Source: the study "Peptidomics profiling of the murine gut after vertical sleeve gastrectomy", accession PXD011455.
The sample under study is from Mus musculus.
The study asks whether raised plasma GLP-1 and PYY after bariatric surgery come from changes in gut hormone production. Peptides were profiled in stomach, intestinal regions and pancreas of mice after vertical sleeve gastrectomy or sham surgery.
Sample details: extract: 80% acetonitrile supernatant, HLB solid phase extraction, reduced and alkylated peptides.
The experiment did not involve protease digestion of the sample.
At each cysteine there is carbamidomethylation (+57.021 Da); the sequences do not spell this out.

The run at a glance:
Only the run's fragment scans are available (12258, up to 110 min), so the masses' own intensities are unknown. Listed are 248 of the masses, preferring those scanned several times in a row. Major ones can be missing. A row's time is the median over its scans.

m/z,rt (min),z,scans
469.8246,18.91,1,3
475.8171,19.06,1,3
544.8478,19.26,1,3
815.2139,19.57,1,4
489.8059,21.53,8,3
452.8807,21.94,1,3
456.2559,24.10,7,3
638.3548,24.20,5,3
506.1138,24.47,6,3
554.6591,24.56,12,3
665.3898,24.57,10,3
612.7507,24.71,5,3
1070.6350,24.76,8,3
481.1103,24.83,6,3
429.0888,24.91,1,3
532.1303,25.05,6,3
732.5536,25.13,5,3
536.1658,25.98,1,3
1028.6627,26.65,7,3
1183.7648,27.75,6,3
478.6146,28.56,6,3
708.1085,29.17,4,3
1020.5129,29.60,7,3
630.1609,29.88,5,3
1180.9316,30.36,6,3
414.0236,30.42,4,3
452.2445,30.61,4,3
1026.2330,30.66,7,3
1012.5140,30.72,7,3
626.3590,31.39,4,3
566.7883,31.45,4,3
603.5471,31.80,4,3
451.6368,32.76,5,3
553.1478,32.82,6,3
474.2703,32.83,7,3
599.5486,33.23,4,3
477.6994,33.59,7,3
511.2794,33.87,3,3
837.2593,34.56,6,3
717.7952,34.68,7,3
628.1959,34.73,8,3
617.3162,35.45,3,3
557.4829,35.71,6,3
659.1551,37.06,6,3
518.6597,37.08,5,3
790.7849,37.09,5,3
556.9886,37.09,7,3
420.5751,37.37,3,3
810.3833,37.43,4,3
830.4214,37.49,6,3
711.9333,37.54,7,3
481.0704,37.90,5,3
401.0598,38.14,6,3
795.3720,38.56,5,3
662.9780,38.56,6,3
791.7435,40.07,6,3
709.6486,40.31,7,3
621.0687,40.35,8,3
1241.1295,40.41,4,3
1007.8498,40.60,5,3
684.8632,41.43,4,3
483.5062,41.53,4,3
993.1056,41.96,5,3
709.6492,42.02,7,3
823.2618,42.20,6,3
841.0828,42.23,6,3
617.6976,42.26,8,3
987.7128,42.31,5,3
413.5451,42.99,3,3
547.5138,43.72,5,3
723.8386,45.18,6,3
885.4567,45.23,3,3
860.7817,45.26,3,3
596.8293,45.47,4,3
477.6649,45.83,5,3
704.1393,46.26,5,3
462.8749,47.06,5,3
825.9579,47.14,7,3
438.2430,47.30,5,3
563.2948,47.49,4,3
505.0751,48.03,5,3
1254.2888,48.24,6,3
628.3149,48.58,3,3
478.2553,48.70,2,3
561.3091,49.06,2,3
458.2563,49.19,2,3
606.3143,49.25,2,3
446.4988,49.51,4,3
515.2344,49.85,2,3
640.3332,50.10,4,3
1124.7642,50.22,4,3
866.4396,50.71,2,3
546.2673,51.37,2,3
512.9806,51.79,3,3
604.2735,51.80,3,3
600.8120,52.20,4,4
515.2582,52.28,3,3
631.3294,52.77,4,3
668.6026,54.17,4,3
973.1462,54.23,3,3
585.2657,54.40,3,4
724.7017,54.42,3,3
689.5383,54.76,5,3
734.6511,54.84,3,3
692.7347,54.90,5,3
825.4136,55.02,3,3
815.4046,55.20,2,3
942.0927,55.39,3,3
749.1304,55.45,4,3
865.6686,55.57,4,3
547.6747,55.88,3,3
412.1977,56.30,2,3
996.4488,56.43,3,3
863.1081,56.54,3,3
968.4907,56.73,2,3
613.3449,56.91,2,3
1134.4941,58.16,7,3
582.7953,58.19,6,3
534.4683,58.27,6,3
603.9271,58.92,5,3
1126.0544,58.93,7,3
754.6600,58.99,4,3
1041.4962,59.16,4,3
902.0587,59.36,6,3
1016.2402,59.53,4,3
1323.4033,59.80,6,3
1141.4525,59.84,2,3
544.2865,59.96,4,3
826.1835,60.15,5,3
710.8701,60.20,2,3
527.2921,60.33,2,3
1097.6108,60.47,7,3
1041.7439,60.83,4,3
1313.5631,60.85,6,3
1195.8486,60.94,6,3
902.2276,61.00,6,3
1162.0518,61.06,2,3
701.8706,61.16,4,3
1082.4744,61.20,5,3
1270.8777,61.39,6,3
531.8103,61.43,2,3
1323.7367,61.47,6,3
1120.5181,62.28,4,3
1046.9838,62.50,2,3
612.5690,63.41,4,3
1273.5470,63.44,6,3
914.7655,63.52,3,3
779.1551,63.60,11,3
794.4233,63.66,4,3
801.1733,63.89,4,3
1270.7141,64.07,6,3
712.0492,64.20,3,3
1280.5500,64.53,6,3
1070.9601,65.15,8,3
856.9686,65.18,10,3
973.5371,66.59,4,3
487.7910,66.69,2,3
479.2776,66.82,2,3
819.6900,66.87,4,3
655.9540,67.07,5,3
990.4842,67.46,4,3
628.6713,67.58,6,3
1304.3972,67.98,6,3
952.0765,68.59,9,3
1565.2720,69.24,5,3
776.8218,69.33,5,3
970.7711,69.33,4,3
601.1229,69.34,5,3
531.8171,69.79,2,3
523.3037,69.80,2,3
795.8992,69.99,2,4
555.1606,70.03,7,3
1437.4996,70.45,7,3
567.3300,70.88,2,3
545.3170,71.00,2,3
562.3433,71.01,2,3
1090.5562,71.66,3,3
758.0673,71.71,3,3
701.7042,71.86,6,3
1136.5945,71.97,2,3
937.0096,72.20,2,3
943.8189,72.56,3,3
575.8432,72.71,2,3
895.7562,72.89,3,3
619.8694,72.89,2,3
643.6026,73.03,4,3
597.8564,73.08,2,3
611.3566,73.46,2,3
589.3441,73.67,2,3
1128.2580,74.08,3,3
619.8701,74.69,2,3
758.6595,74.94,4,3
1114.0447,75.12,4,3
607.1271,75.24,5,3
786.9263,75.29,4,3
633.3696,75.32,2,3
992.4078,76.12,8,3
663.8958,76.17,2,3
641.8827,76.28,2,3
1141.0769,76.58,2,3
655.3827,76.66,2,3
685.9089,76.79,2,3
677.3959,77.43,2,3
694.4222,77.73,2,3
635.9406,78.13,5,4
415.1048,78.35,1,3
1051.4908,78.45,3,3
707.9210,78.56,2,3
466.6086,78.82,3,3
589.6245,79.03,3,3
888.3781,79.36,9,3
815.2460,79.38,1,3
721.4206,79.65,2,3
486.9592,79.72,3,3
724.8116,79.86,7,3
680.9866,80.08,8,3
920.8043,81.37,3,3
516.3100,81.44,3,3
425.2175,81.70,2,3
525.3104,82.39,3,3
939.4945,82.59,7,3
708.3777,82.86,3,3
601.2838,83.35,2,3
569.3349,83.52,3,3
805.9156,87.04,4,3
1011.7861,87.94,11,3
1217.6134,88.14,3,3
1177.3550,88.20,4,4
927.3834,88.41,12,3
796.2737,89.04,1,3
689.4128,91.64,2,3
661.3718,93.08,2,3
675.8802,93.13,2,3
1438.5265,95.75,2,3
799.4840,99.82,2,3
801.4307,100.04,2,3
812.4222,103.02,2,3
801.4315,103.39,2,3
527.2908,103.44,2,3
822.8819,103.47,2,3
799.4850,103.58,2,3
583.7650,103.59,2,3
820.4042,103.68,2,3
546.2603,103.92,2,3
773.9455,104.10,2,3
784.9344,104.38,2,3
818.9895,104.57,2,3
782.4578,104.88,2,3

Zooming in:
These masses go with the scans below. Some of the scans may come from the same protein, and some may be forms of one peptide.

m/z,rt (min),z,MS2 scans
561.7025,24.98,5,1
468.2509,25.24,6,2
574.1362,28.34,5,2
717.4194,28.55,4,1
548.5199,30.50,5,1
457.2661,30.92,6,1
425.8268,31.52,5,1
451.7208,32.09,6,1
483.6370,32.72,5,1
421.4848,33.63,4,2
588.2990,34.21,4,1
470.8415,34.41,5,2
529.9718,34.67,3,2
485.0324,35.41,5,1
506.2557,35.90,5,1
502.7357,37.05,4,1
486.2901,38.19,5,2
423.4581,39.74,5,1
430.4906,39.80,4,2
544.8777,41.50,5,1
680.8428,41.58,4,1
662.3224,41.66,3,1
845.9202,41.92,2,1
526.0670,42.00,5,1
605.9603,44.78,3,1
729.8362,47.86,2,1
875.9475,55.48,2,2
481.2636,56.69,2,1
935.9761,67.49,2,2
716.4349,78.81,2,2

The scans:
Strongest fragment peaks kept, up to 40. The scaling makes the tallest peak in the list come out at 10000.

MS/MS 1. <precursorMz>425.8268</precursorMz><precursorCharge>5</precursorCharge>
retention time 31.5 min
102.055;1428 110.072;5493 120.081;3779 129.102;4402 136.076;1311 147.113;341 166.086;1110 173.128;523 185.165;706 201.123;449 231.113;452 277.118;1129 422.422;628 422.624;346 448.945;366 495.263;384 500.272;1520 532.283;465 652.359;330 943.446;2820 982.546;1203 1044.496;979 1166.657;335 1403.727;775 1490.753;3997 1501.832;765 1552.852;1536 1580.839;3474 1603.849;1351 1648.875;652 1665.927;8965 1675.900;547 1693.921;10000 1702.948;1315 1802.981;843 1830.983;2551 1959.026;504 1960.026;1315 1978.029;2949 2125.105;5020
Assignments:
| m/z | ion |
|---|---|
| 1693.921 | b15+ |
| 1665.927 | a15+ |
| 110.072 | H immonium |
| 2125.105 | precursor+ |
| 120.081 | F immonium |
| 1580.839 | b14+ |
| 943.446 | b8+ |
| 1830.983 | b16+ |
| 1552.852 | a14+ |
| 102.055 | E immonium |
| 1960.026 | b17+ |
| 136.076 | Y immonium |
| 982.546 | y8+ |
| 277.118 | y2-H2O+ |
| 166.086 | y1+ |
| 1044.496 | b9+ |
| 1802.981 | a16+ |
| 422.422 | precursor-NH3^5 |
| 1675.900 | b15-H2O+ |
| 173.128 | int TV-CO |
| 201.123 | int TV |
| 422.624 | precursor-NH3^5 iso1 |
Proposed sequence: YRAHSRGDTVARPLLHEF - 90%
From: Sucrase-isomaltase, intestinal (Mgam, A0A571BF69)

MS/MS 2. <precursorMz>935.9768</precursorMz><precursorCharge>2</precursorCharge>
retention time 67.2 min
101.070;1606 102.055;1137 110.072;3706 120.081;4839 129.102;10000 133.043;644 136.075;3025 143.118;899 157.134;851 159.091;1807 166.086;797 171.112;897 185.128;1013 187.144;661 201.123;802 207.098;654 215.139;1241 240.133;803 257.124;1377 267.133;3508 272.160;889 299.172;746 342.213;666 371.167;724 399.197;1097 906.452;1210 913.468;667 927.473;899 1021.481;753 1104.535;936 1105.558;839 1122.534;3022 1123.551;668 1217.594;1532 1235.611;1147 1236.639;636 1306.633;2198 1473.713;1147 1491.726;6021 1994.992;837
Assignments:
| m/z | ion |
|---|---|
| 1491.726 | b14+ |
| 120.081 | F immonium |
| 267.133 | y2+ |
| 1122.534 | b10+ |
| 101.070 | Q immonium |
| 1217.594 | b11-H2O+ |
| 257.124 | int AQG |
| 215.139 | int LT |
| 906.452 | b8+ |
| 1235.611 | b11+ |
| 1473.713 | b14-H2O+ |
| 102.055 | E immonium |
| 185.128 | b2+ |
| 143.118 | int GI-CO |
| 171.112 | int GI |
| 272.160 | int GIT |
| 157.134 | a2+ |
| 166.086 | y1+ |
| 1021.481 | b9+ |
| 299.172 | int QGI |
| 187.144 | int LT-CO |
Proposed sequence: ALTEKSFEDTIAQGITF - 99%
From: Thioredoxin domain-containing protein 5 (Txndc5, Q91W90)

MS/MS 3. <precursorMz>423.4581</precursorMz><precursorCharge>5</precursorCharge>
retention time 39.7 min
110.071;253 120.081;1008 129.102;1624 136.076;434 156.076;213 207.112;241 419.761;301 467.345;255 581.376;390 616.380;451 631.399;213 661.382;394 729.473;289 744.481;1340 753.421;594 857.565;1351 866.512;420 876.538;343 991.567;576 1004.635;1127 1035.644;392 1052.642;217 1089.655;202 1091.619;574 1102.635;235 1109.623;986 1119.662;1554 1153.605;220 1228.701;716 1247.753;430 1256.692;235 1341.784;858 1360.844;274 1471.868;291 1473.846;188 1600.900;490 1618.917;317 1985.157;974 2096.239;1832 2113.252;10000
Assignments:
| m/z | ion |
|---|---|
| 2113.252 | precursor+ |
| 129.102 | y1-H2O+ |
| 1119.662 | y9+ |
| 857.565 | y7+ |
| 744.481 | y6+ |
| 1004.635 | y8+ |
| 120.081 | F immonium |
| 1109.623 | b9+ |
| 1228.701 | a10+ |
| 753.421 | b6+ |
| 1091.619 | b9-H2O+ |
| 1600.900 | y13-H2O+ |
| 1247.753 | y10+ |
| 866.512 | b7+ |
| 1618.917 | y13+ |
| 1471.868 | y12-H2O+ |
| 1360.844 | y11+ |
| 1102.635 | y9-NH3+ |
| 1256.692 | b10+ |
| 631.399 | y5+ |
Proposed sequence: PRKIEEIKDFLLTARRK - 99%
From: Large ribosomal subunit protein eL38 (Rpl38, Q9JJI8)

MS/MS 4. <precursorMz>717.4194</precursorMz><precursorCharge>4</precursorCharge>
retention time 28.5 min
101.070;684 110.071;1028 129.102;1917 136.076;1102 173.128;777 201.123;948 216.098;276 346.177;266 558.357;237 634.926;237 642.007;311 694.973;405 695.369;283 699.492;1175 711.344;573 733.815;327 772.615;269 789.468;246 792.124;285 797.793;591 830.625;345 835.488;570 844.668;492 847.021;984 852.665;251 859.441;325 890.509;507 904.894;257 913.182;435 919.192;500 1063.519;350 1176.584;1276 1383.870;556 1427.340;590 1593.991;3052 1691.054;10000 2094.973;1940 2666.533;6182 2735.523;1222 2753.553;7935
Assignments:
| m/z | ion |
|---|---|
| 1691.054 | y14+ |
| 2753.553 | y23+ |
| 2666.533 | y22+ |
| 1593.991 | y13+ |
| 129.102 | y1-H2O+ |
| 1176.584 | b10+ |
| 2735.523 | y23-H2O+ |
| 136.076 | Y immonium |
| 201.123 | b2+ |
| 173.128 | a2+ |
| 101.070 | Q immonium |
| 1383.870 | y11+ |
| 216.098 | int TN |
| 346.177 | b3-H2O+ |
Proposed sequence: ISYLQREATNPPIIQEEKPKKKKK - 60%; or anything else - 40%
From: Protein disulfide-isomerase A3 (Pdia3, P27773), if the peptide is right

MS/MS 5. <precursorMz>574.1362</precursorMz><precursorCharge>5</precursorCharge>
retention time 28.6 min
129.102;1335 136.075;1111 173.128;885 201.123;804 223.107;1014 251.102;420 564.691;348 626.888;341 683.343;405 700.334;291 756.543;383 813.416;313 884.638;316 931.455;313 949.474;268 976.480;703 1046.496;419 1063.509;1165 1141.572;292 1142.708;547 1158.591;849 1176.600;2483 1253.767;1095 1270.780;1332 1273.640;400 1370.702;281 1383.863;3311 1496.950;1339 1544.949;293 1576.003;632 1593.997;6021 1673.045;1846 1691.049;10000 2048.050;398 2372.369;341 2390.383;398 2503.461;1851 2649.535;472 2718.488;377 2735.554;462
Assignments:
| m/z | ion |
|---|---|
| 1691.049 | y14+ |
| 1593.997 | y13+ |
| 1383.863 | y11+ |
| 1176.600 | b10+ |
| 2503.461 | y21+ |
| 1673.045 | y14-H2O+ |
| 1496.950 | y12+ |
| 129.102 | y1-H2O+ |
| 1270.780 | y10+ |
| 136.075 | Y immonium |
| 223.107 | int SY-CO |
| 173.128 | a2+ |
| 1158.591 | b10-H2O+ |
| 201.123 | b2+ |
| 1576.003 | y13-H2O+ |
| 2735.554 | y23-H2O+ |
| 251.102 | int SY |
| 1273.640 | b11+ |
| 2390.383 | y20+ |
| 756.543 | y6+ |
| 2372.369 | y20-H2O+ |
| 626.888 | y10-H2O++ |
| 884.638 | y7+ |
| 1370.702 | b12+ |
Proposed sequence: ISYLQREATNPPIIQEEKPKKKKK - 90%
From: Protein disulfide-isomerase A3 (Pdia3, P27773)

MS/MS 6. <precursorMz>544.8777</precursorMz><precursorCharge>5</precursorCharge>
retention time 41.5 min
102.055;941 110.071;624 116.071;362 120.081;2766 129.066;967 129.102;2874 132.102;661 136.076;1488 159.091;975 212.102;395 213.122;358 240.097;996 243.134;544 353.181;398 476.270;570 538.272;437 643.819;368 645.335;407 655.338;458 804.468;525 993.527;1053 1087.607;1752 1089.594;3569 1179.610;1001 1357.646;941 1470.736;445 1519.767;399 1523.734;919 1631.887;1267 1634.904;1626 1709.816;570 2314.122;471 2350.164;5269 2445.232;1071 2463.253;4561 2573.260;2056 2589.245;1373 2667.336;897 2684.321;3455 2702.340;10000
Assignments:
| m/z | ion |
|---|---|
| 2350.164 | y19+ |
| 2463.253 | y20+ |
| 120.081 | F immonium |
| 2589.245 | b21+ |
| 2445.232 | y20-H2O+ |
| 993.527 | y8+ |
| 1179.610 | y9+ |
| 240.097 | b2-H2O+ |
| 159.091 | W immonium |
| 102.055 | a1+ |
| 1523.734 | b13-H2O+ |
| 132.102 | y1+ |
| 476.270 | y4+ |
| 1709.816 | b14-H2O+ |
| 243.134 | y2-H2O+ |
| 2314.122 | b19-H2O+ |
| 353.181 | b3-H2O+ |
Proposed sequence: EQLAEKNRKDAEEWFNQKSKEL - 90%
From: Keratin, type I cytoskeletal 10 (Krt10, P02535) (or a close relative), a common contaminant

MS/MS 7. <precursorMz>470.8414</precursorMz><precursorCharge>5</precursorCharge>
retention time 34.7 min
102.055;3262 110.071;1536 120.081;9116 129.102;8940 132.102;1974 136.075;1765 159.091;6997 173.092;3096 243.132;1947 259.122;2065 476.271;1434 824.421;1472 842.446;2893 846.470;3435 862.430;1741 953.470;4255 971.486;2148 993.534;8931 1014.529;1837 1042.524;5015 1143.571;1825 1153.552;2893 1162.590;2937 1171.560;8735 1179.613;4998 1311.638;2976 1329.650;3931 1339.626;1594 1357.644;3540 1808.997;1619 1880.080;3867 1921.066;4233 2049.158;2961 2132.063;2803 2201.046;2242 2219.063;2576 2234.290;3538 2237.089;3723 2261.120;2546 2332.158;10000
Relative to scan 6, the neutral mass is about 370.18 Da lighter. The peaks in common include scan 6's y1+, y4+, y8+ and y9+. Moved by the same mass: that scan's b21+ to 2219.063 (b18+ here).
Assignments:
| m/z | ion |
|---|---|
| 120.081 | F immonium |
| 993.534 | y8+ |
| 1171.560 | b10+ |
| 159.091 | W immonium |
| 1042.524 | b9+ |
| 1179.613 | y9+ |
| 1329.650 | a11+ |
| 1357.644 | b11+ |
| 846.470 | y7+ |
| 102.055 | E immonium |
| 173.092 | a2+ |
| 1162.590 | y9-NH3+ |
| 842.446 | b7+ |
| 1153.552 | b10-H2O+ |
| 2219.063 | b18+ |
| 2261.120 | y18-H2O+ |
| 132.102 | y1+ |
| 243.132 | y2-H2O+ |
| 1014.529 | a9+ |
| 1143.571 | a10+ |
| 1339.626 | b11-H2O+ |
| 476.271 | y4+ |
Proposed sequence: AEKNRKDAEEWFNQKSKEL - 90%
From: Keratin, type I cytoskeletal 10 (Krt10, P02535) (or a close relative), a common contaminant

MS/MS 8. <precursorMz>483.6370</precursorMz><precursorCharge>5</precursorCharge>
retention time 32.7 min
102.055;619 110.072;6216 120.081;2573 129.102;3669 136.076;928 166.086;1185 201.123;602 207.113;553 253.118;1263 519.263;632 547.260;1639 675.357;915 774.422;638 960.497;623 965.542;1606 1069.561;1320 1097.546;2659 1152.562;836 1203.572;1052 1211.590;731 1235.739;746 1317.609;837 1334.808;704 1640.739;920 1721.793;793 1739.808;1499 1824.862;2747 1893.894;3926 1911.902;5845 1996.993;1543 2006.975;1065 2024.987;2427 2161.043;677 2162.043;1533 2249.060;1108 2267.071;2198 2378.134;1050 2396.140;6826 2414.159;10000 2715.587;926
Assignments:
| m/z | ion |
|---|---|
| 2414.159 | precursor+ |
| 110.072 | H immonium |
| 1911.902 | b18+ |
| 1893.894 | b18-H2O+ |
| 1824.862 | b17+ |
| 1097.546 | b10+ |
| 120.081 | F immonium |
| 2024.987 | b19+ |
| 2267.071 | y21+ |
| 547.260 | b5+ |
| 1996.993 | a19+ |
| 2162.043 | b20+ |
| 1739.808 | y16+ |
| 253.118 | y2+ |
| 166.086 | y1+ |
| 2249.060 | b21+ |
| 2006.975 | b19-H2O+ |
| 1203.572 | y11+ |
| 1640.739 | y15+ |
| 675.357 | b6+ |
| 1317.609 | y12+ |
| 1721.793 | y16-H2O+ |
| 1211.590 | b11+ |
| 774.422 | b7+ |
| 519.263 | a5+ |
| 960.497 | b9+ |
| 102.055 | E immonium |
| 201.123 | int SL |
Proposed sequence: FRGGEKVGEHNGGRDLDSLHSF - 99%
From: Thioredoxin domain-containing protein 5 (Txndc5, Q91W90)

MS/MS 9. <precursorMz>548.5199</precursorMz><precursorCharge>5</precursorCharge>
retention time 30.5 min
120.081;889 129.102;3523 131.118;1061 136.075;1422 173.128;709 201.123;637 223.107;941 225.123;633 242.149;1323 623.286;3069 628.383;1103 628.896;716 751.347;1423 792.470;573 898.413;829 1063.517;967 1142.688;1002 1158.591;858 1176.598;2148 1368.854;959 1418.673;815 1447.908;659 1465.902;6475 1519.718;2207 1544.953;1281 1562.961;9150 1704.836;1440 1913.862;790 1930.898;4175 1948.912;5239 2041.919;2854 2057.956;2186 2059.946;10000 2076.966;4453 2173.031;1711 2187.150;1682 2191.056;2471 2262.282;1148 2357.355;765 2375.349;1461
Compared with scan 5, the neutral mass is about 128.08 Da lighter. Recurring here: scan 5's b2+ and b10+. Shifted by that mass: scan 5's y10+ to 1142.688 (y9+ here), y12+ to 1368.854 (y11+ here), y13+ to 1465.902 (y12+ here), y14+ to 1562.961 (y13+ here), y20+ to 2262.282 (y19+ here).
Assignments:
| m/z | ion |
|---|---|
| 1562.961 | y13+ |
| 1465.902 | y12+ |
| 129.102 | y1-H2O+ |
| 1176.598 | b10+ |
| 2375.349 | y20+ |
| 136.075 | Y immonium |
| 1544.953 | y13-H2O+ |
| 2262.282 | y19+ |
| 628.383 | y10++ |
| 1142.688 | y9+ |
| 1368.854 | y11+ |
| 1158.591 | b10-H2O+ |
| 2357.355 | y20-H2O+ |
| 173.128 | a2+ |
| 1447.908 | y12-H2O+ |
| 201.123 | b2+ |
| 792.470 | y20+++ |
Proposed sequence: ISYLQREATNPPIIQEEKPKKKK - 90%
From: Protein disulfide-isomerase A3 (Pdia3, P27773)

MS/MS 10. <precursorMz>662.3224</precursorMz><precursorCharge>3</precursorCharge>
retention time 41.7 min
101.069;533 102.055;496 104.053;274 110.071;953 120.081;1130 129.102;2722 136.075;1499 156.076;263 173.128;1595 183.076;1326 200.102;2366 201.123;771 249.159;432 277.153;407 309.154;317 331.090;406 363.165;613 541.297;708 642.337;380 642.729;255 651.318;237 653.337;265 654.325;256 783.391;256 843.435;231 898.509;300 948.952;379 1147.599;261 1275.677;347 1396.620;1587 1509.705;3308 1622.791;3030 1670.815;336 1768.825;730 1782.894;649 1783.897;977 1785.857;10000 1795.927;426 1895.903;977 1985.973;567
Assignments:
| m/z | ion |
|---|---|
| 1785.857 | y16+ |
| 1509.705 | y14+ |
| 1622.791 | y15+ |
| 200.102 | b2+ |
| 173.128 | int LS-CO |
| 1396.620 | y13+ |
| 136.075 | Y immonium |
| 183.076 | b2-NH3+ |
| 1895.903 | y17-H2O+ |
| 201.123 | int LS |
| 1768.825 | y16-NH3+ |
| 363.165 | b3+ |
| 101.069 | Q immonium |
| 102.055 | E immonium |
| 249.159 | int YL-CO |
| 277.153 | int YL |
| 948.952 | y17-NH3++ |
| 104.053 | M immonium |
Proposed sequence: AQYLINARLSSEKGMGCS - 60%; or anything else - 40%
From: Poly(rC)-binding protein 1 (Pcbp1, P60335), if the peptide is right

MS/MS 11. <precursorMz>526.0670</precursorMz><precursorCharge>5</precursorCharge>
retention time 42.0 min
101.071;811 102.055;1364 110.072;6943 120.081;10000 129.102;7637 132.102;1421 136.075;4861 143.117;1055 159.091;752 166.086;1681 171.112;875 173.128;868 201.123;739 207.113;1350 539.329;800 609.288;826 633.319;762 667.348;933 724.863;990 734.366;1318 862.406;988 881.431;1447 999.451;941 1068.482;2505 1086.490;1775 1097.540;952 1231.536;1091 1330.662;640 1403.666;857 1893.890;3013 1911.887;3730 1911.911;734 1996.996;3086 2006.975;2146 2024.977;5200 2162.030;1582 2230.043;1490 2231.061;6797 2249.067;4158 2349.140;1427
Against scan 8, this peptide measures about 212.15 Da heavier. Shared peaks include scan 8's b10+, b18+, b19+, b20+ and b21+.
Assignments:
| m/z | ion |
|---|---|
| 120.081 | F immonium |
| 110.072 | H immonium |
| 2231.061 | b21-H2O+ |
| 2024.977 | b19+ |
| 2249.067 | b21+ |
| 1893.890 | b18-H2O+ |
| 2006.975 | b19-H2O+ |
| 2162.030 | b20+ |
| 132.102 | y1+ |
| 102.055 | E immonium |
| 1097.540 | b10+ |
| 173.128 | int SL-CO |
| 201.123 | int SL |
| 1911.911 | b18+ |
Proposed sequence: FRGGEKVGEHNGGRDLDSLHSFVL - 90%
From: Thioredoxin domain-containing protein 5 (Txndc5, Q91W90)

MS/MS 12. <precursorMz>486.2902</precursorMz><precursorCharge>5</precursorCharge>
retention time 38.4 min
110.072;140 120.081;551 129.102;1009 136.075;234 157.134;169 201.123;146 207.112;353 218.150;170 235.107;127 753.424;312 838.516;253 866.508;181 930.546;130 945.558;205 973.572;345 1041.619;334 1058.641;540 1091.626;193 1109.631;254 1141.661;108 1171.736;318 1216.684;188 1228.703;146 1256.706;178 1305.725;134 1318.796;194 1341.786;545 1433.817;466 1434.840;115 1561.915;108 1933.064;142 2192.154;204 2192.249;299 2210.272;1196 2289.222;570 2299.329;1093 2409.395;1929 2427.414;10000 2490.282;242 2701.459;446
Relative to scan 3, this peptide measures about 314.16 Da heavier. Recurring here: that scan's b6+, b7+, b9+ and b10+. Shifted by that mass: that scan's y5+ to 945.558 (y8+ here), y6+ to 1058.641 (y9+ here), y8+ to 1318.796 (y11+ here), y9+ to 1433.817 (y12+ here), y10+ to 1561.915 (y13+ here).
Assignments:
| m/z | ion |
|---|---|
| 2427.414 | precursor+ |
| 2210.272 | b18+ |
| 129.102 | y1-H2O+ |
| 120.081 | F immonium |
| 1058.641 | y9+ |
| 1433.817 | y12+ |
| 1041.619 | y9-NH3+ |
| 753.424 | b6+ |
| 2192.249 | b18-H2O+ |
| 1109.631 | b9+ |
| 838.516 | a7+ |
| 945.558 | y8+ |
| 1318.796 | y11+ |
| 1091.626 | b9-H2O+ |
| 866.508 | b7+ |
| 1256.706 | b10+ |
| 218.150 | y2+ |
| 201.123 | y2-NH3+ |
| 1228.703 | a10+ |
| 1561.915 | y13+ |
Proposed sequence: PRKIEEIKDFLLTARRKDAK - 90%
From: Large ribosomal subunit protein eL38 (Rpl38, Q9JJI8)

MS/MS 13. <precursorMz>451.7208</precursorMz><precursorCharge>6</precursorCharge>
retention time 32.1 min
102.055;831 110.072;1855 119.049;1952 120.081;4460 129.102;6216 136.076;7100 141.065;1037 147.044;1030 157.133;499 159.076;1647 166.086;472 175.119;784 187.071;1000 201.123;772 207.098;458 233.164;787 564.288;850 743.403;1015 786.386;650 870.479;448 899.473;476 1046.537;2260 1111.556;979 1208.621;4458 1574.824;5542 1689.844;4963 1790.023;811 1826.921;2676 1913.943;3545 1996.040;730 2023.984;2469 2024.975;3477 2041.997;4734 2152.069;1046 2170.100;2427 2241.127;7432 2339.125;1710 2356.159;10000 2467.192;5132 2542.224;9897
Assignments:
| m/z | ion |
|---|---|
| 2356.159 | y19+ |
| 2542.224 | y21+ |
| 2241.127 | y18+ |
| 136.076 | Y immonium |
| 1574.824 | y12+ |
| 2467.192 | y20-H2O+ |
| 1689.844 | y13+ |
| 2041.997 | y16+ |
| 120.081 | F immonium |
| 1913.943 | y15+ |
| 2024.975 | y16-NH3+ |
| 1826.921 | y14+ |
| 2023.984 | y16-H2O+ |
| 2170.100 | y17+ |
| 110.072 | H immonium |
| 2339.125 | y19-NH3+ |
| 159.076 | int GE-CO |
| 2152.069 | y17-H2O+ |
| 743.403 | y5+ |
| 187.071 | int GE |
| 102.055 | E immonium |
| 175.119 | y1+ |
Proposed sequence: YGEDAKQSHDYGRIINDRHFQR - 99%
From: Aldehyde dehydrogenase, dimeric NADP-preferring (Aldh3a1, P47739)

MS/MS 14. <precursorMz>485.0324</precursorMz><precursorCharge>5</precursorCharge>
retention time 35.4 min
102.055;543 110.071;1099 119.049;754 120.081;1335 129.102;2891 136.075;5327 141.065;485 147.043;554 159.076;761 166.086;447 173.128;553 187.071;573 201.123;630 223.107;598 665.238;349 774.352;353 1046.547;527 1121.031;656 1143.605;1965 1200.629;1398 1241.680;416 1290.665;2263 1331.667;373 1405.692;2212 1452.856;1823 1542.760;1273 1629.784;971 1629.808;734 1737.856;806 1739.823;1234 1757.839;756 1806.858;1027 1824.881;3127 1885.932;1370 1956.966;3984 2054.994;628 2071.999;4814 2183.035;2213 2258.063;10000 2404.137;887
Compared with scan 13, this peptide measures about 284.16 Da lighter. Shifted by that mass: scan 13's y12+ to 1290.665 (y10+ here), y13+ to 1405.692 (y11+ here), y14+ to 1542.760 (y12+ here), y15+ to 1629.784 (y13+ here), y16+ to 1757.839 (y14+ here).
Assignments:
| m/z | ion |
|---|---|
| 2258.063 | y19+ |
| 136.075 | Y immonium |
| 2071.999 | y17+ |
| 1956.966 | y16+ |
| 1290.665 | y10+ |
| 2183.035 | y18-H2O+ |
| 1405.692 | y11+ |
| 1885.932 | y15+ |
| 120.081 | F immonium |
| 1542.760 | y12+ |
| 1739.823 | y14-H2O+ |
| 110.071 | H immonium |
| 1629.784 | y13+ |
| 159.076 | int GE-CO |
| 1757.839 | y14+ |
| 1121.031 | y19-NH3++ |
| 187.071 | int GE |
| 102.055 | E immonium |
| 166.086 | y1+ |
Proposed sequence: YGEDAKQSHDYGRIINDRHF - 99%
From: Aldehyde dehydrogenase, dimeric NADP-preferring (Aldh3a1, P47739)

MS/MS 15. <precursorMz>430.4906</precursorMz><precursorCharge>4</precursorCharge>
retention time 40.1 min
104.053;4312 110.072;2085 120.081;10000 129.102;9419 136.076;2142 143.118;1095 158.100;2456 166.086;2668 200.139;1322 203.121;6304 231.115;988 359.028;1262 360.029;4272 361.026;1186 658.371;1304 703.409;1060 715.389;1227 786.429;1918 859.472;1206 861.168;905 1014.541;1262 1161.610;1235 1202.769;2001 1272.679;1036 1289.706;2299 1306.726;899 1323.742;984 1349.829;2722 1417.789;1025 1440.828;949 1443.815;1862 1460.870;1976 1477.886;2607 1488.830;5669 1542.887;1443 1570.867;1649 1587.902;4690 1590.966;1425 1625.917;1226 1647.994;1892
Assignments:
| m/z | ion |
|---|---|
| 120.081 | F immonium |
| 203.121 | a2+ |
| 1488.830 | y13+ |
| 1587.902 | y14+ |
| 104.053 | M immonium |
| 166.086 | y1+ |
| 1289.706 | y11+ |
| 110.072 | H immonium |
| 786.429 | y7+ |
| 1570.867 | y14-NH3+ |
| 200.139 | int AK |
| 658.371 | y5+ |
| 1014.541 | y9+ |
| 1161.610 | y10+ |
| 715.389 | y6+ |
| 1272.679 | y11-NH3+ |
| 1417.789 | y12+ |
| 231.115 | b2+ |
Proposed sequence: MVAKKFLDAGHKLNF - 99%
From: Protein disulfide-isomerase A3 (Pdia3, P27773)

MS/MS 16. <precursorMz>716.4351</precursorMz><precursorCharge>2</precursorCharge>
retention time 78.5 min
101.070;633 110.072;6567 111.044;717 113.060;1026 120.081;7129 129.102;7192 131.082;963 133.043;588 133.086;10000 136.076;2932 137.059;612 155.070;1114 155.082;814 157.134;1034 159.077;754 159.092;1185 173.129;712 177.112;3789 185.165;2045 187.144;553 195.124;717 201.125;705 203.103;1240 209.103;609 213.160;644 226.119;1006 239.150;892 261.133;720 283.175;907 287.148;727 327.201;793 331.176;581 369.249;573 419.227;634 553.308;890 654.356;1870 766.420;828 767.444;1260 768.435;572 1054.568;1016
Assignments: no assignments
Proposed sequence: not identified

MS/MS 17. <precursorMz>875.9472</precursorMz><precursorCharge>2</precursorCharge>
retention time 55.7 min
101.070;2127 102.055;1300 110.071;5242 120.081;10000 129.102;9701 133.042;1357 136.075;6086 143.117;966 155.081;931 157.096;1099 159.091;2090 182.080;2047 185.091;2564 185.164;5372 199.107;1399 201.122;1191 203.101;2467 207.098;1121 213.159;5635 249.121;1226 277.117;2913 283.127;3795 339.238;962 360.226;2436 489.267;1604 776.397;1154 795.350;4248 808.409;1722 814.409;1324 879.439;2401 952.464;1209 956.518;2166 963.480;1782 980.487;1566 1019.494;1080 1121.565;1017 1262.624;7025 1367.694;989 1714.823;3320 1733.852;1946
Assignments:
| m/z | ion |
|---|---|
| 120.081 | F immonium |
| 1262.624 | y12+ |
| 136.075 | Y immonium |
| 213.159 | b2+ |
| 185.164 | a2+ |
| 795.350 | y8+ |
| 283.127 | y2+ |
| 277.117 | int FE |
| 185.091 | int TT-H2O |
| 203.101 | int TT |
| 360.226 | b3+ |
| 182.080 | y1+ |
| 489.267 | b4+ |
| 102.055 | E immonium |
| 249.121 | int FE-CO |
| 776.397 | b15-H2O++ |
| 339.238 | int PLK |
| 155.081 | int PG |
Proposed sequence: LVFEPLKEPGEGATTY - 90%
From: Ig-like domain-containing protein (Q9DCD9)

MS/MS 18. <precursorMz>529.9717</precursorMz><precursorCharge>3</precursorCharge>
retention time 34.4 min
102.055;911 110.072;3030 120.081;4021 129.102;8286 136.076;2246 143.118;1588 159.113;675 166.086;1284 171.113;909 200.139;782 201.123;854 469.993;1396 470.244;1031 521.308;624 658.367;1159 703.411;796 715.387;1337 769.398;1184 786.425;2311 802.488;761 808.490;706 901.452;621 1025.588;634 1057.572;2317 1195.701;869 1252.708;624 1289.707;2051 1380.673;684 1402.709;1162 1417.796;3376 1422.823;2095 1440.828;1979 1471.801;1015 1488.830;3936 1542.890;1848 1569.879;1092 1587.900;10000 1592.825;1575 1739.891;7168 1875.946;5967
Compared with scan 15, this peptide measures about 131.04 Da lighter. The peaks in common include scan 15's y1+, y5+, y6+, y7+, y11+, y12+ and y13+.
Assignments:
| m/z | ion |
|---|---|
| 1587.900 | precursor+ |
| 120.081 | F immonium |
| 1488.830 | y13+ |
| 1417.796 | y12+ |
| 110.072 | H immonium |
| 786.425 | y7+ |
| 1422.823 | b13+ |
| 1289.707 | y11+ |
| 143.118 | a2+ |
| 715.387 | y6+ |
| 166.086 | y1+ |
| 769.398 | y7-NH3+ |
| 658.367 | y5+ |
| 1471.801 | y13-NH3+ |
| 171.113 | b2+ |
| 1195.701 | b11+ |
| 802.488 | b7+ |
| 521.308 | y4+ |
| 901.452 | y8+ |
Proposed sequence: VAKKFLDAGHKLNF - 99%
From: Protein disulfide-isomerase A3 (Pdia3, P27773)

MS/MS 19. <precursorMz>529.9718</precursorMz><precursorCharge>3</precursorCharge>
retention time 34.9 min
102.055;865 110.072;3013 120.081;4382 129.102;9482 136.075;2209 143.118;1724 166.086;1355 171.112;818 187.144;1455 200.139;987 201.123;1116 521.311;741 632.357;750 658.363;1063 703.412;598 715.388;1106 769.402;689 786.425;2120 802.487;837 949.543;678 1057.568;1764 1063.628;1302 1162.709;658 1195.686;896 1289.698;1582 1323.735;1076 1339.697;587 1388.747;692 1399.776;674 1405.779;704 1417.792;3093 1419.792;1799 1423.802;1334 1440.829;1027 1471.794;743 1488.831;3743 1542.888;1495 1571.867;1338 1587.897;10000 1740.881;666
The same precursor as scan 18. The peaks in common include that scan's y1+, y4+, y5+, y6+, y7+, y11+, y12+ and y13+.
Assignments:
| m/z | ion |
|---|---|
| 1587.897 | precursor+ |
| 120.081 | F immonium |
| 1488.831 | y13+ |
| 1417.792 | y12+ |
| 110.072 | H immonium |
| 786.425 | y7+ |
| 143.118 | a2+ |
| 1289.698 | y11+ |
| 166.086 | y1+ |
| 715.388 | y6+ |
| 658.363 | y5+ |
| 200.139 | int AK |
| 1195.686 | b11+ |
| 802.487 | b7+ |
| 171.112 | b2+ |
| 1471.794 | y13-NH3+ |
| 521.311 | y4+ |
| 769.402 | y7-NH3+ |
| 1399.776 | y12-H2O+ |
Proposed sequence: VAKKFLDAGHKLNF - 99%
From: Protein disulfide-isomerase A3 (Pdia3, P27773)

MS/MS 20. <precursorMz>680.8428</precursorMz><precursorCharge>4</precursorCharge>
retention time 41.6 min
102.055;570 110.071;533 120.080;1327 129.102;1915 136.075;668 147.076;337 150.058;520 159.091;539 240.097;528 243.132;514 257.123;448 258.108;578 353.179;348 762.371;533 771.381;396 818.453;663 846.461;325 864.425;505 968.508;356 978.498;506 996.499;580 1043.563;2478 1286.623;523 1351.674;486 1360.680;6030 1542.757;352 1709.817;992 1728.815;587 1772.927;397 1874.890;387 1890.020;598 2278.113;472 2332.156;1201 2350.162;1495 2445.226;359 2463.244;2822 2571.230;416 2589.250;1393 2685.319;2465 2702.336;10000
The same neutral mass as scan 6, in a different charge state and at about the same time. Recurring here: scan 6's b21+, y19+ and y20+.
Assignments:
| m/z | ion |
|---|---|
| 1360.680 | precursor++ |
| 2463.244 | y20+ |
| 2350.162 | y19+ |
| 2589.250 | b21+ |
| 120.080 | F immonium |
| 1709.817 | b14-H2O+ |
| 258.108 | b2+ |
| 102.055 | a1+ |
| 159.091 | W immonium |
| 762.371 | b13-H2O++ |
| 240.097 | b2-H2O+ |
| 1286.623 | b21-NH3++ |
| 243.132 | y2-H2O+ |
| 2571.230 | b21-H2O+ |
| 771.381 | b13++ |
| 1874.890 | b15+ |
| 2445.226 | y20-H2O+ |
| 353.179 | b3-H2O+ |
| 846.461 | y7+ |
Proposed sequence: EQLAEKNRKDAEEWFNQKSKEL - 90%
From: Keratin, type I cytoskeletal 10 (Krt10, P02535) (or a close relative), a common contaminant

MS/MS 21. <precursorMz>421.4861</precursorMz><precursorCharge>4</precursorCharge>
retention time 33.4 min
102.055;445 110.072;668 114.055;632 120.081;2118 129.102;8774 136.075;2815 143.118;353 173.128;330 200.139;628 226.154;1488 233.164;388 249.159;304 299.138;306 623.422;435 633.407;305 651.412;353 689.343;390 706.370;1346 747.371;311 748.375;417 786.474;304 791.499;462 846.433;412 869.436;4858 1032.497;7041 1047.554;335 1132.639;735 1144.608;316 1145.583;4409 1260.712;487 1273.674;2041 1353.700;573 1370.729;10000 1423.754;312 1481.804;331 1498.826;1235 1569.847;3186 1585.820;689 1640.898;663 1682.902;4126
Assignments:
| m/z | ion |
|---|---|
| 1370.729 | y11+ |
| 1032.497 | y8+ |
| 869.436 | y7+ |
| 1145.583 | y9+ |
| 1682.902 | precursor+ |
| 1569.847 | y13+ |
| 136.075 | Y immonium |
| 120.081 | F immonium |
| 1273.674 | y10+ |
| 226.154 | int KP |
| 706.370 | y6+ |
| 1498.826 | y12+ |
| 114.055 | b1+ |
| 200.139 | int AK |
| 1353.700 | y11-NH3+ |
| 623.422 | a6+ |
| 689.343 | y6-NH3+ |
| 651.412 | b6+ |
| 1481.804 | y12-NH3+ |
| 633.407 | b6-H2O+ |
Proposed sequence: (ac)-AAKPKLYYFNGRGR - 90%
From: Glutathione S-transferase A4 (Gsta4, P24472)

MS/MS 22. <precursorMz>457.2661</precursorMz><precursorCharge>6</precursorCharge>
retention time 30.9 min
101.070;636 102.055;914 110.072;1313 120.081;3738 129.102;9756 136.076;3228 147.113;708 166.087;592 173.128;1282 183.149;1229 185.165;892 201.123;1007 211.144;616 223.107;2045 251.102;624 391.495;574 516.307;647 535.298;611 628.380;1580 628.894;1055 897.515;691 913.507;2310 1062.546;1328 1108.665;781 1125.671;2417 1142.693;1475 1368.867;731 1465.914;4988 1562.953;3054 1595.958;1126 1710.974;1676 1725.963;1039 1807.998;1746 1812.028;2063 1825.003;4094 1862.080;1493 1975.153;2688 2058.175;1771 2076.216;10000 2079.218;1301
Same neutral mass as scan 9, in a different charge state and at about the same time. Shared peaks include scan 9's b2+, y9+, y10++, y11+, y12+ and y13+.
Assignments:
| m/z | ion |
|---|---|
| 129.102 | y1-H2O+ |
| 1465.914 | y12+ |
| 136.076 | Y immonium |
| 1562.953 | y13+ |
| 1125.671 | y9-NH3+ |
| 628.380 | y10++ |
| 1142.693 | y9+ |
| 1062.546 | b9+ |
| 173.128 | a2+ |
| 201.123 | b2+ |
| 102.055 | E immonium |
| 1368.867 | y11+ |
| 147.113 | y1+ |
| 101.070 | Q immonium |
Proposed sequence: ISYLQREATNPPIIQEEKPKKKK - 90%
From: Protein disulfide-isomerase A3 (Pdia3, P27773)

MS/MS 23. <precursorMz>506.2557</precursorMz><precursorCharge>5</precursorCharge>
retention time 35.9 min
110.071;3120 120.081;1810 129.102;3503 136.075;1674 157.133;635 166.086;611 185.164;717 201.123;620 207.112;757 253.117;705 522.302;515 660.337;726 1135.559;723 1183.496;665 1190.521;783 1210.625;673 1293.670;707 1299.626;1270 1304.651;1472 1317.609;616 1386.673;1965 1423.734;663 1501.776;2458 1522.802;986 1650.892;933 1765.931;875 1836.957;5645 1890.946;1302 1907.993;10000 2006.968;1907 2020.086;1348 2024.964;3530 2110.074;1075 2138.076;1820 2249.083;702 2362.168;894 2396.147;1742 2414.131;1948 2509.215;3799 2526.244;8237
Against scan 8, this peptide measures about 113.09 Da heavier. Recurring here: scan 8's y1+, y2+ and y12+. Moved by the same mass: scan 8's b10+ to 1210.625 (b11+ here), b18+ to 2024.964 (b19+ here), b19+ to 2138.076 (b20+ here), b21+ to 2362.168 (b22+ here).
Assignments:
| m/z | ion |
|---|---|
| 2024.964 | b19+ |
| 110.071 | H immonium |
| 2414.131 | y22+ |
| 2006.968 | b19-H2O+ |
| 2138.076 | b20+ |
| 120.081 | F immonium |
| 2396.147 | y22-H2O+ |
| 1299.626 | y12-H2O+ |
| 2110.074 | a20+ |
| 2362.168 | b22+ |
| 660.337 | b6+ |
| 253.117 | y2+ |
| 2249.083 | y21-H2O+ |
| 1210.625 | b11+ |
| 1317.609 | y12+ |
| 166.086 | y1+ |
Proposed sequence: LFRGGEKVGEHNGGRDLDSLHSF - 90%
From: Thioredoxin domain-containing protein 5 (Txndc5, Q91W90)

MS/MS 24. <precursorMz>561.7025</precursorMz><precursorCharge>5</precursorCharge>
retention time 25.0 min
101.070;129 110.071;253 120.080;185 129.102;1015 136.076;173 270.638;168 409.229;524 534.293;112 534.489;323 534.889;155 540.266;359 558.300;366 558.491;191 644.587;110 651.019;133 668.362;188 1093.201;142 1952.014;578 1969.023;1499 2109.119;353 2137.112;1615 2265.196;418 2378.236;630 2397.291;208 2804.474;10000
Assignments:
| m/z | ion |
|---|---|
| 2804.474 | precursor+ |
| 2137.112 | b19+ |
| 1969.023 | b17+ |
| 2378.236 | b21-H2O+ |
| 1952.014 | b17-NH3+ |
| 409.229 | y3+ |
| 2265.196 | b20+ |
| 558.300 | precursor-NH3^5 |
| 540.266 | y4+ |
| 2109.119 | a19+ |
| 110.071 | H immonium |
| 668.362 | y5+ |
| 120.080 | b2-NH3++ |
| 136.076 | Y immonium |
| 270.638 | y4++ |
Proposed sequence: VRSLRNEEANKARYPPSPAKMPRH - 60%; or anything else - 40%
From: Aldehyde dehydrogenase, dimeric NADP-preferring (Aldh3a1, P47739), if the peptide is right

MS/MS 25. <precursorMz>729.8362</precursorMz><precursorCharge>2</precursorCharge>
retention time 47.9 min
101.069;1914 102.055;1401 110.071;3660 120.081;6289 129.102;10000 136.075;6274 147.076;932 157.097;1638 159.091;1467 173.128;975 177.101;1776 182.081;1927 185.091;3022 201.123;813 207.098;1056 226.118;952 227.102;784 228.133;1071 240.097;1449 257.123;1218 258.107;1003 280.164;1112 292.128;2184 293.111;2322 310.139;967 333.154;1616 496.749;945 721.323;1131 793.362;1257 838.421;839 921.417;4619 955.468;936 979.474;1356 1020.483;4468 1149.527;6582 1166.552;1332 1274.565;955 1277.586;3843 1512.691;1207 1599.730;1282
Assignments:
| m/z | ion |
|---|---|
| 1149.527 | b10+ |
| 136.075 | Y immonium |
| 921.417 | b8+ |
| 1020.483 | b9+ |
| 1277.586 | b11+ |
| 110.071 | H immonium |
| 185.091 | b2+ |
| 293.111 | y2-NH3+ |
| 292.128 | y2-H2O+ |
| 182.081 | y1+ |
| 101.069 | Q immonium |
| 157.097 | a2+ |
| 159.091 | W immonium |
| 240.097 | int EQ-H2O |
| 102.055 | E immonium |
| 793.362 | b7+ |
| 721.323 | precursor-NH3++ |
| 280.164 | b3-H2O+ |
| 228.133 | int QV |
| 258.107 | int EQ |
| 173.128 | int SL-CO |
| 310.139 | y2+ |
| 1274.565 | y10+ |
| 201.123 | int SL |
Proposed sequence: PSLGWDHQVEQY - 99%
From: Sucrase-isomaltase, intestinal (Mgam, A0A571BF69)

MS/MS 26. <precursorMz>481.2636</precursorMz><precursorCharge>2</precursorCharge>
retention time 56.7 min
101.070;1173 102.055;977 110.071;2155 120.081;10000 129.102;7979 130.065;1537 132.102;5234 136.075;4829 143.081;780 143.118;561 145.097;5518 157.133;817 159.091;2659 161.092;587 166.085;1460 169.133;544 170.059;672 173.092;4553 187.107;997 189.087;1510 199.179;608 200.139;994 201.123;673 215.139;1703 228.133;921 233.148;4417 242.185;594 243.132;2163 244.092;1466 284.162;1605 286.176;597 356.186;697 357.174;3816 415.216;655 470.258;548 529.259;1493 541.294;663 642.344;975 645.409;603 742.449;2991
Assignments:
| m/z | ion |
|---|---|
| 145.097 | a2+ |
| 132.102 | y1+ |
| 173.092 | b2+ |
| 233.148 | y2+ |
| 357.174 | int LEN |
| 215.139 | y2-H2O+ |
| 529.259 | b5+ |
| 102.055 | E immonium |
| 642.344 | b6+ |
| 415.216 | b4+ |
| 286.176 | b3+ |
| 470.258 | int LENL |
Proposed sequence: TALENLSTL - 98%
From: Fatty acid synthase (Fasn, P19096)

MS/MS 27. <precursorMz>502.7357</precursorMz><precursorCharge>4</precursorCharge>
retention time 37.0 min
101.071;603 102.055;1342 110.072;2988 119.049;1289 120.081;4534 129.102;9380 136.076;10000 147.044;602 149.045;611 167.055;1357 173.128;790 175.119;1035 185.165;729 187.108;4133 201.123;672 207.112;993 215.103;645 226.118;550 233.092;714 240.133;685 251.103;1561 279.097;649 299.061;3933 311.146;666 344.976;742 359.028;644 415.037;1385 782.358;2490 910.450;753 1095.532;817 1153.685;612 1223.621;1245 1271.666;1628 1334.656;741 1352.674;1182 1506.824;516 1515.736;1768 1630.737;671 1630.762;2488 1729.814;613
Assignments:
| m/z | ion |
|---|---|
| 136.076 | Y immonium |
| 782.358 | y6+ |
| 1630.762 | y13+ |
| 1515.736 | y12+ |
| 251.103 | a2+ |
| 102.055 | E immonium |
| 1223.621 | y10+ |
| 1352.674 | y11+ |
| 175.119 | y1+ |
| 1095.532 | y9+ |
| 910.450 | y7+ |
| 1334.656 | y11-H2O+ |
| 311.146 | y4-NH3++ |
| 279.097 | b2+ |
| 1729.814 | y14+ |
Proposed sequence: YDVDYEKNAKGSNYWR - 99%
From: Protein disulfide-isomerase A3 (Pdia3, P27773)

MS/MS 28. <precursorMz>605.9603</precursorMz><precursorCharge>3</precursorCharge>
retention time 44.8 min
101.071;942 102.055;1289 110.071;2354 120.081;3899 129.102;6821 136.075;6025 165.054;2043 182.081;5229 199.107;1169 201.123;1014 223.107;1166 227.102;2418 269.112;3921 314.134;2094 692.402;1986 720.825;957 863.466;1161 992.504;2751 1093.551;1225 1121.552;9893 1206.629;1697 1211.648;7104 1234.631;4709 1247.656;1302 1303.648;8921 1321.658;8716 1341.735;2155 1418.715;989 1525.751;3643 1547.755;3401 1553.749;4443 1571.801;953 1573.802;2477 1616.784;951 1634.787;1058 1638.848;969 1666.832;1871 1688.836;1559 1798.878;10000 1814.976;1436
Assignments:
| m/z | ion |
|---|---|
| 1121.552 | b9+ |
| 1303.648 | b11-H2O+ |
| 1321.658 | b11+ |
| 136.075 | Y immonium |
| 182.081 | y1+ |
| 1234.631 | b10+ |
| 269.112 | y2+ |
| 120.081 | b2-NH3++ |
| 1547.755 | b13+ |
| 992.504 | b8+ |
| 227.102 | int PE |
| 110.071 | H immonium |
| 314.134 | int SPE |
| 692.402 | b5+ |
| 1206.629 | a10+ |
| 102.055 | E immonium |
| 1093.551 | a9+ |
| 199.107 | int PE-CO |
| 863.466 | b7+ |
| 1634.787 | b14+ |
| 201.123 | int LS |
| 1418.715 | b12+ |
| 1616.784 | b14-H2O+ |
Proposed sequence: VRWLHGNEELSPESY - 99%
From: Ig-like domain-containing protein (Q9DCD9)

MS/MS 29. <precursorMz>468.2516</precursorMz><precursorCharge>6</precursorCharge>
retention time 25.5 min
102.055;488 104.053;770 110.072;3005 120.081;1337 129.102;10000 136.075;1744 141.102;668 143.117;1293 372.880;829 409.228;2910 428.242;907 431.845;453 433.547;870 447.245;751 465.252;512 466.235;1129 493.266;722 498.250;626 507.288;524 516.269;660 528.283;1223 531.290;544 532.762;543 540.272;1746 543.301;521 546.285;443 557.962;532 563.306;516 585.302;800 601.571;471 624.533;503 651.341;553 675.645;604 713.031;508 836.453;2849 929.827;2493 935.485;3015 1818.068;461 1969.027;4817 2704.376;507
Assignments:
| m/z | ion |
|---|---|
| 1969.027 | b17+ |
| 110.072 | H immonium |
| 409.228 | y3+ |
| 836.453 | y7+ |
| 540.272 | y4+ |
| 136.075 | Y immonium |
| 120.081 | b2-NH3++ |
| 528.283 | b9++ |
| 428.242 | b7++ |
| 585.302 | b10++ |
| 104.053 | M immonium |
| 651.341 | y5-NH3+ |
| 563.306 | b14+++ |
| 465.252 | precursor-H2O^6 |
| 102.055 | E immonium |
Proposed sequence: VRSLRNEEANKARYPPSPAKMPRH - 90%
From: Aldehyde dehydrogenase, dimeric NADP-preferring (Aldh3a1, P47739)

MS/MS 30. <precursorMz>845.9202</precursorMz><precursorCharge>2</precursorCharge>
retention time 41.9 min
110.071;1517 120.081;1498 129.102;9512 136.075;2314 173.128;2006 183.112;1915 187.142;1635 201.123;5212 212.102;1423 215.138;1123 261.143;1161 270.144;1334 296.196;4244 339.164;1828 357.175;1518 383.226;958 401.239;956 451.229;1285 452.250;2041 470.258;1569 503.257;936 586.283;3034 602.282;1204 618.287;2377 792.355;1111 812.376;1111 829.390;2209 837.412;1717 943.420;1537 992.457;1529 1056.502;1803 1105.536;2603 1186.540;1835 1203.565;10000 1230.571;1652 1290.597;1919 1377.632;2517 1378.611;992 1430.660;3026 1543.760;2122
Assignments:
| m/z | ion |
|---|---|
| 1203.565 | y10+ |
| 201.123 | b2+ |
| 296.196 | b3-H2O+ |
| 586.283 | y5+ |
| 1105.536 | b10+ |
| 1377.632 | y12+ |
| 618.287 | int PNYKD |
| 136.075 | Y immonium |
| 829.390 | y7+ |
| 1543.760 | b14+ |
| 173.128 | a2+ |
| 1290.597 | y11+ |
| 183.112 | b2-H2O+ |
| 1186.540 | y10-NH3+ |
| 837.412 | precursor-NH3++ |
| 187.142 | int TI-CO |
| 470.258 | b5-H2O+ |
| 992.457 | y8+ |
| 357.175 | y3-H2O+ |
| 212.102 | int PN |
| 602.282 | y10++ |
| 261.143 | y2+ |
| 215.138 | int TI |
| 812.376 | y7-NH3+ |
| 383.226 | b4-H2O+ |
| 401.239 | b4+ |
| 503.257 | int PNYK |
Proposed sequence: VTISSPNYKDPNNLE - 99%
From: Sucrase-isomaltase, intestinal (Mgam, A0A571BF69)

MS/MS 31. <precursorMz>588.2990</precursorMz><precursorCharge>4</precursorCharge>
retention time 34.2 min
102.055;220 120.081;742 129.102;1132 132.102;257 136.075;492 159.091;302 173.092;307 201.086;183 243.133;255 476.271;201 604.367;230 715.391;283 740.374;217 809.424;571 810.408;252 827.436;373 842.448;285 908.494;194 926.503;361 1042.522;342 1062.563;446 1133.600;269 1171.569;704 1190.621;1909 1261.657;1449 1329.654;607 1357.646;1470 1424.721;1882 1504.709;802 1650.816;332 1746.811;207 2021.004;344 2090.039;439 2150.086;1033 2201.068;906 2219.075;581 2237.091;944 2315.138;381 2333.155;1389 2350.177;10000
Same neutral mass as scan 7, in a different charge state and at about the same time. Shared peaks include that scan's b7+, b9+, b10+, b11+, b18+, y1+ and y4+.
Assignments:
| m/z | ion |
|---|---|
| 2350.177 | precursor+ |
| 1357.646 | b11+ |
| 2150.086 | y17+ |
| 2201.068 | b18-H2O+ |
| 1504.709 | b12+ |
| 120.081 | F immonium |
| 1171.569 | b10+ |
| 1329.654 | a11+ |
| 2219.075 | b18+ |
| 2090.039 | b17+ |
| 1042.522 | b9+ |
| 173.092 | a2+ |
| 159.091 | W immonium |
| 842.448 | b7+ |
| 715.391 | y6-NH3+ |
| 132.102 | y1+ |
| 243.133 | y2-H2O+ |
| 604.367 | y5+ |
| 102.055 | E immonium |
| 740.374 | b18+++ |
| 1746.811 | b14+ |
| 476.271 | y4+ |
| 201.086 | b2+ |
Proposed sequence: AEKNRKDAEEWFNQKSKEL - 99%
From: Keratin, type I cytoskeletal 10 (Krt10, P02535) (or a close relative), a common contaminant

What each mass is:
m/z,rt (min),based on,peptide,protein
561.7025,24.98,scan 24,VRSLRNEEANKARYPPSPAKMPRH (uncertain),"Aldh3a1, if the peptide is right"
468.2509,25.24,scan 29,VRSLRNEEANKARYPPSPAKMPRH,Aldh3a1
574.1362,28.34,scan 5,ISYLQREATNPPIIQEEKPKKKKK,Pdia3
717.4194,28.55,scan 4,ISYLQREATNPPIIQEEKPKKKKK (uncertain),"Pdia3, if the peptide is right"
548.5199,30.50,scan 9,ISYLQREATNPPIIQEEKPKKKK,Pdia3
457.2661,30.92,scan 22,ISYLQREATNPPIIQEEKPKKKK,Pdia3
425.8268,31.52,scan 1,YRAHSRGDTVARPLLHEF,Mgam
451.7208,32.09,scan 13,YGEDAKQSHDYGRIINDRHFQR,Aldh3a1
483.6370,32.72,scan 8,FRGGEKVGEHNGGRDLDSLHSF,Txndc5
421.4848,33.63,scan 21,(ac)-AAKPKLYYFNGRGR,Gsta4
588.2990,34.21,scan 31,AEKNRKDAEEWFNQKSKEL,"Krt10 (or a close relative), a contaminant"
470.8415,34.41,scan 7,AEKNRKDAEEWFNQKSKEL,"Krt10 (or a close relative), a contaminant"
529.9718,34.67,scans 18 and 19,VAKKFLDAGHKLNF,Pdia3
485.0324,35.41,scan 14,YGEDAKQSHDYGRIINDRHF,Aldh3a1
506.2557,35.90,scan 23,LFRGGEKVGEHNGGRDLDSLHSF,Txndc5
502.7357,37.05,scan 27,YDVDYEKNAKGSNYWR,Pdia3
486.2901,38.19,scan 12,PRKIEEIKDFLLTARRKDAK,Rpl38
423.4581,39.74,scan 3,PRKIEEIKDFLLTARRK,Rpl38
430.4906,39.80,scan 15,MVAKKFLDAGHKLNF,Pdia3
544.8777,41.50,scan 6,EQLAEKNRKDAEEWFNQKSKEL,"Krt10 (or a close relative), a contaminant"
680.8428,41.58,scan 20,EQLAEKNRKDAEEWFNQKSKEL,"Krt10 (or a close relative), a contaminant"
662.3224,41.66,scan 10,AQYLINARLSSEKGMGCS (uncertain),"Pcbp1, if the peptide is right"
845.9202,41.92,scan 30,VTISSPNYKDPNNLE,Mgam
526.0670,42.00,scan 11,FRGGEKVGEHNGGRDLDSLHSFVL,Txndc5
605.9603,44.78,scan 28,VRWLHGNEELSPESY,Ig-like domain-containing protein (Q9DCD9)
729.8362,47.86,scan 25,PSLGWDHQVEQY,Mgam
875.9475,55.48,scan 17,LVFEPLKEPGEGATTY,Ig-like domain-containing protein (Q9DCD9)
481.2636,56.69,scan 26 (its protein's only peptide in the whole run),TALENLSTL,Fasn (rests on one peptide)
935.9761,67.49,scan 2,ALTEKSFEDTIAQGITF,Txndc5
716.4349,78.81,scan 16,"probably a PEG-type polymer or detergent, in a series with steps of C2H4O",-

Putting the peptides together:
- Scans 1, 25 and 30: 3 peptides of Sucrase-isomaltase, intestinal (Mgam, A0A571BF69). These scans cover residues 702-719, 858-872 and 2234-2245 of its 3616 residues.
- Scans 2, 8, 11 and 23: 4 peptides of Thioredoxin domain-containing protein 5 (Txndc5, Q91W90). These scans cover residues 311-327 and 386-410 of its 417 residues.
- Scans 3 and 12: 2 peptides of Large ribosomal subunit protein eL38 (Rpl38, Q9JJI8). These scans cover residues 2-21 of its 70 residues.
- Scans 5, 9, 15, 18, 19, 22 and 27: 5 peptides of Protein disulfide-isomerase A3 (Pdia3, P27773). These scans cover residues 265-280, 285-299 and 477-500 of its 505 residues. Scan 4 may belong here too.
- Scans 6, 7, 20 and 31: 2 peptides of Keratin, type I cytoskeletal 10 (Krt10, P02535), a common contaminant. These scans cover residues 324-345 of its 570 residues.
- Scans 13, 14 and 29: 3 peptides of Aldehyde dehydrogenase, dimeric NADP-preferring (Aldh3a1, P47739). These scans cover residues 272-293 and 430-453 of its 453 residues. Scan 24 may belong here too.
- Scans 17 and 28: 2 peptides of Ig-like domain-containing protein (Q9DCD9). These scans cover residues 335-365 of its 426 residues.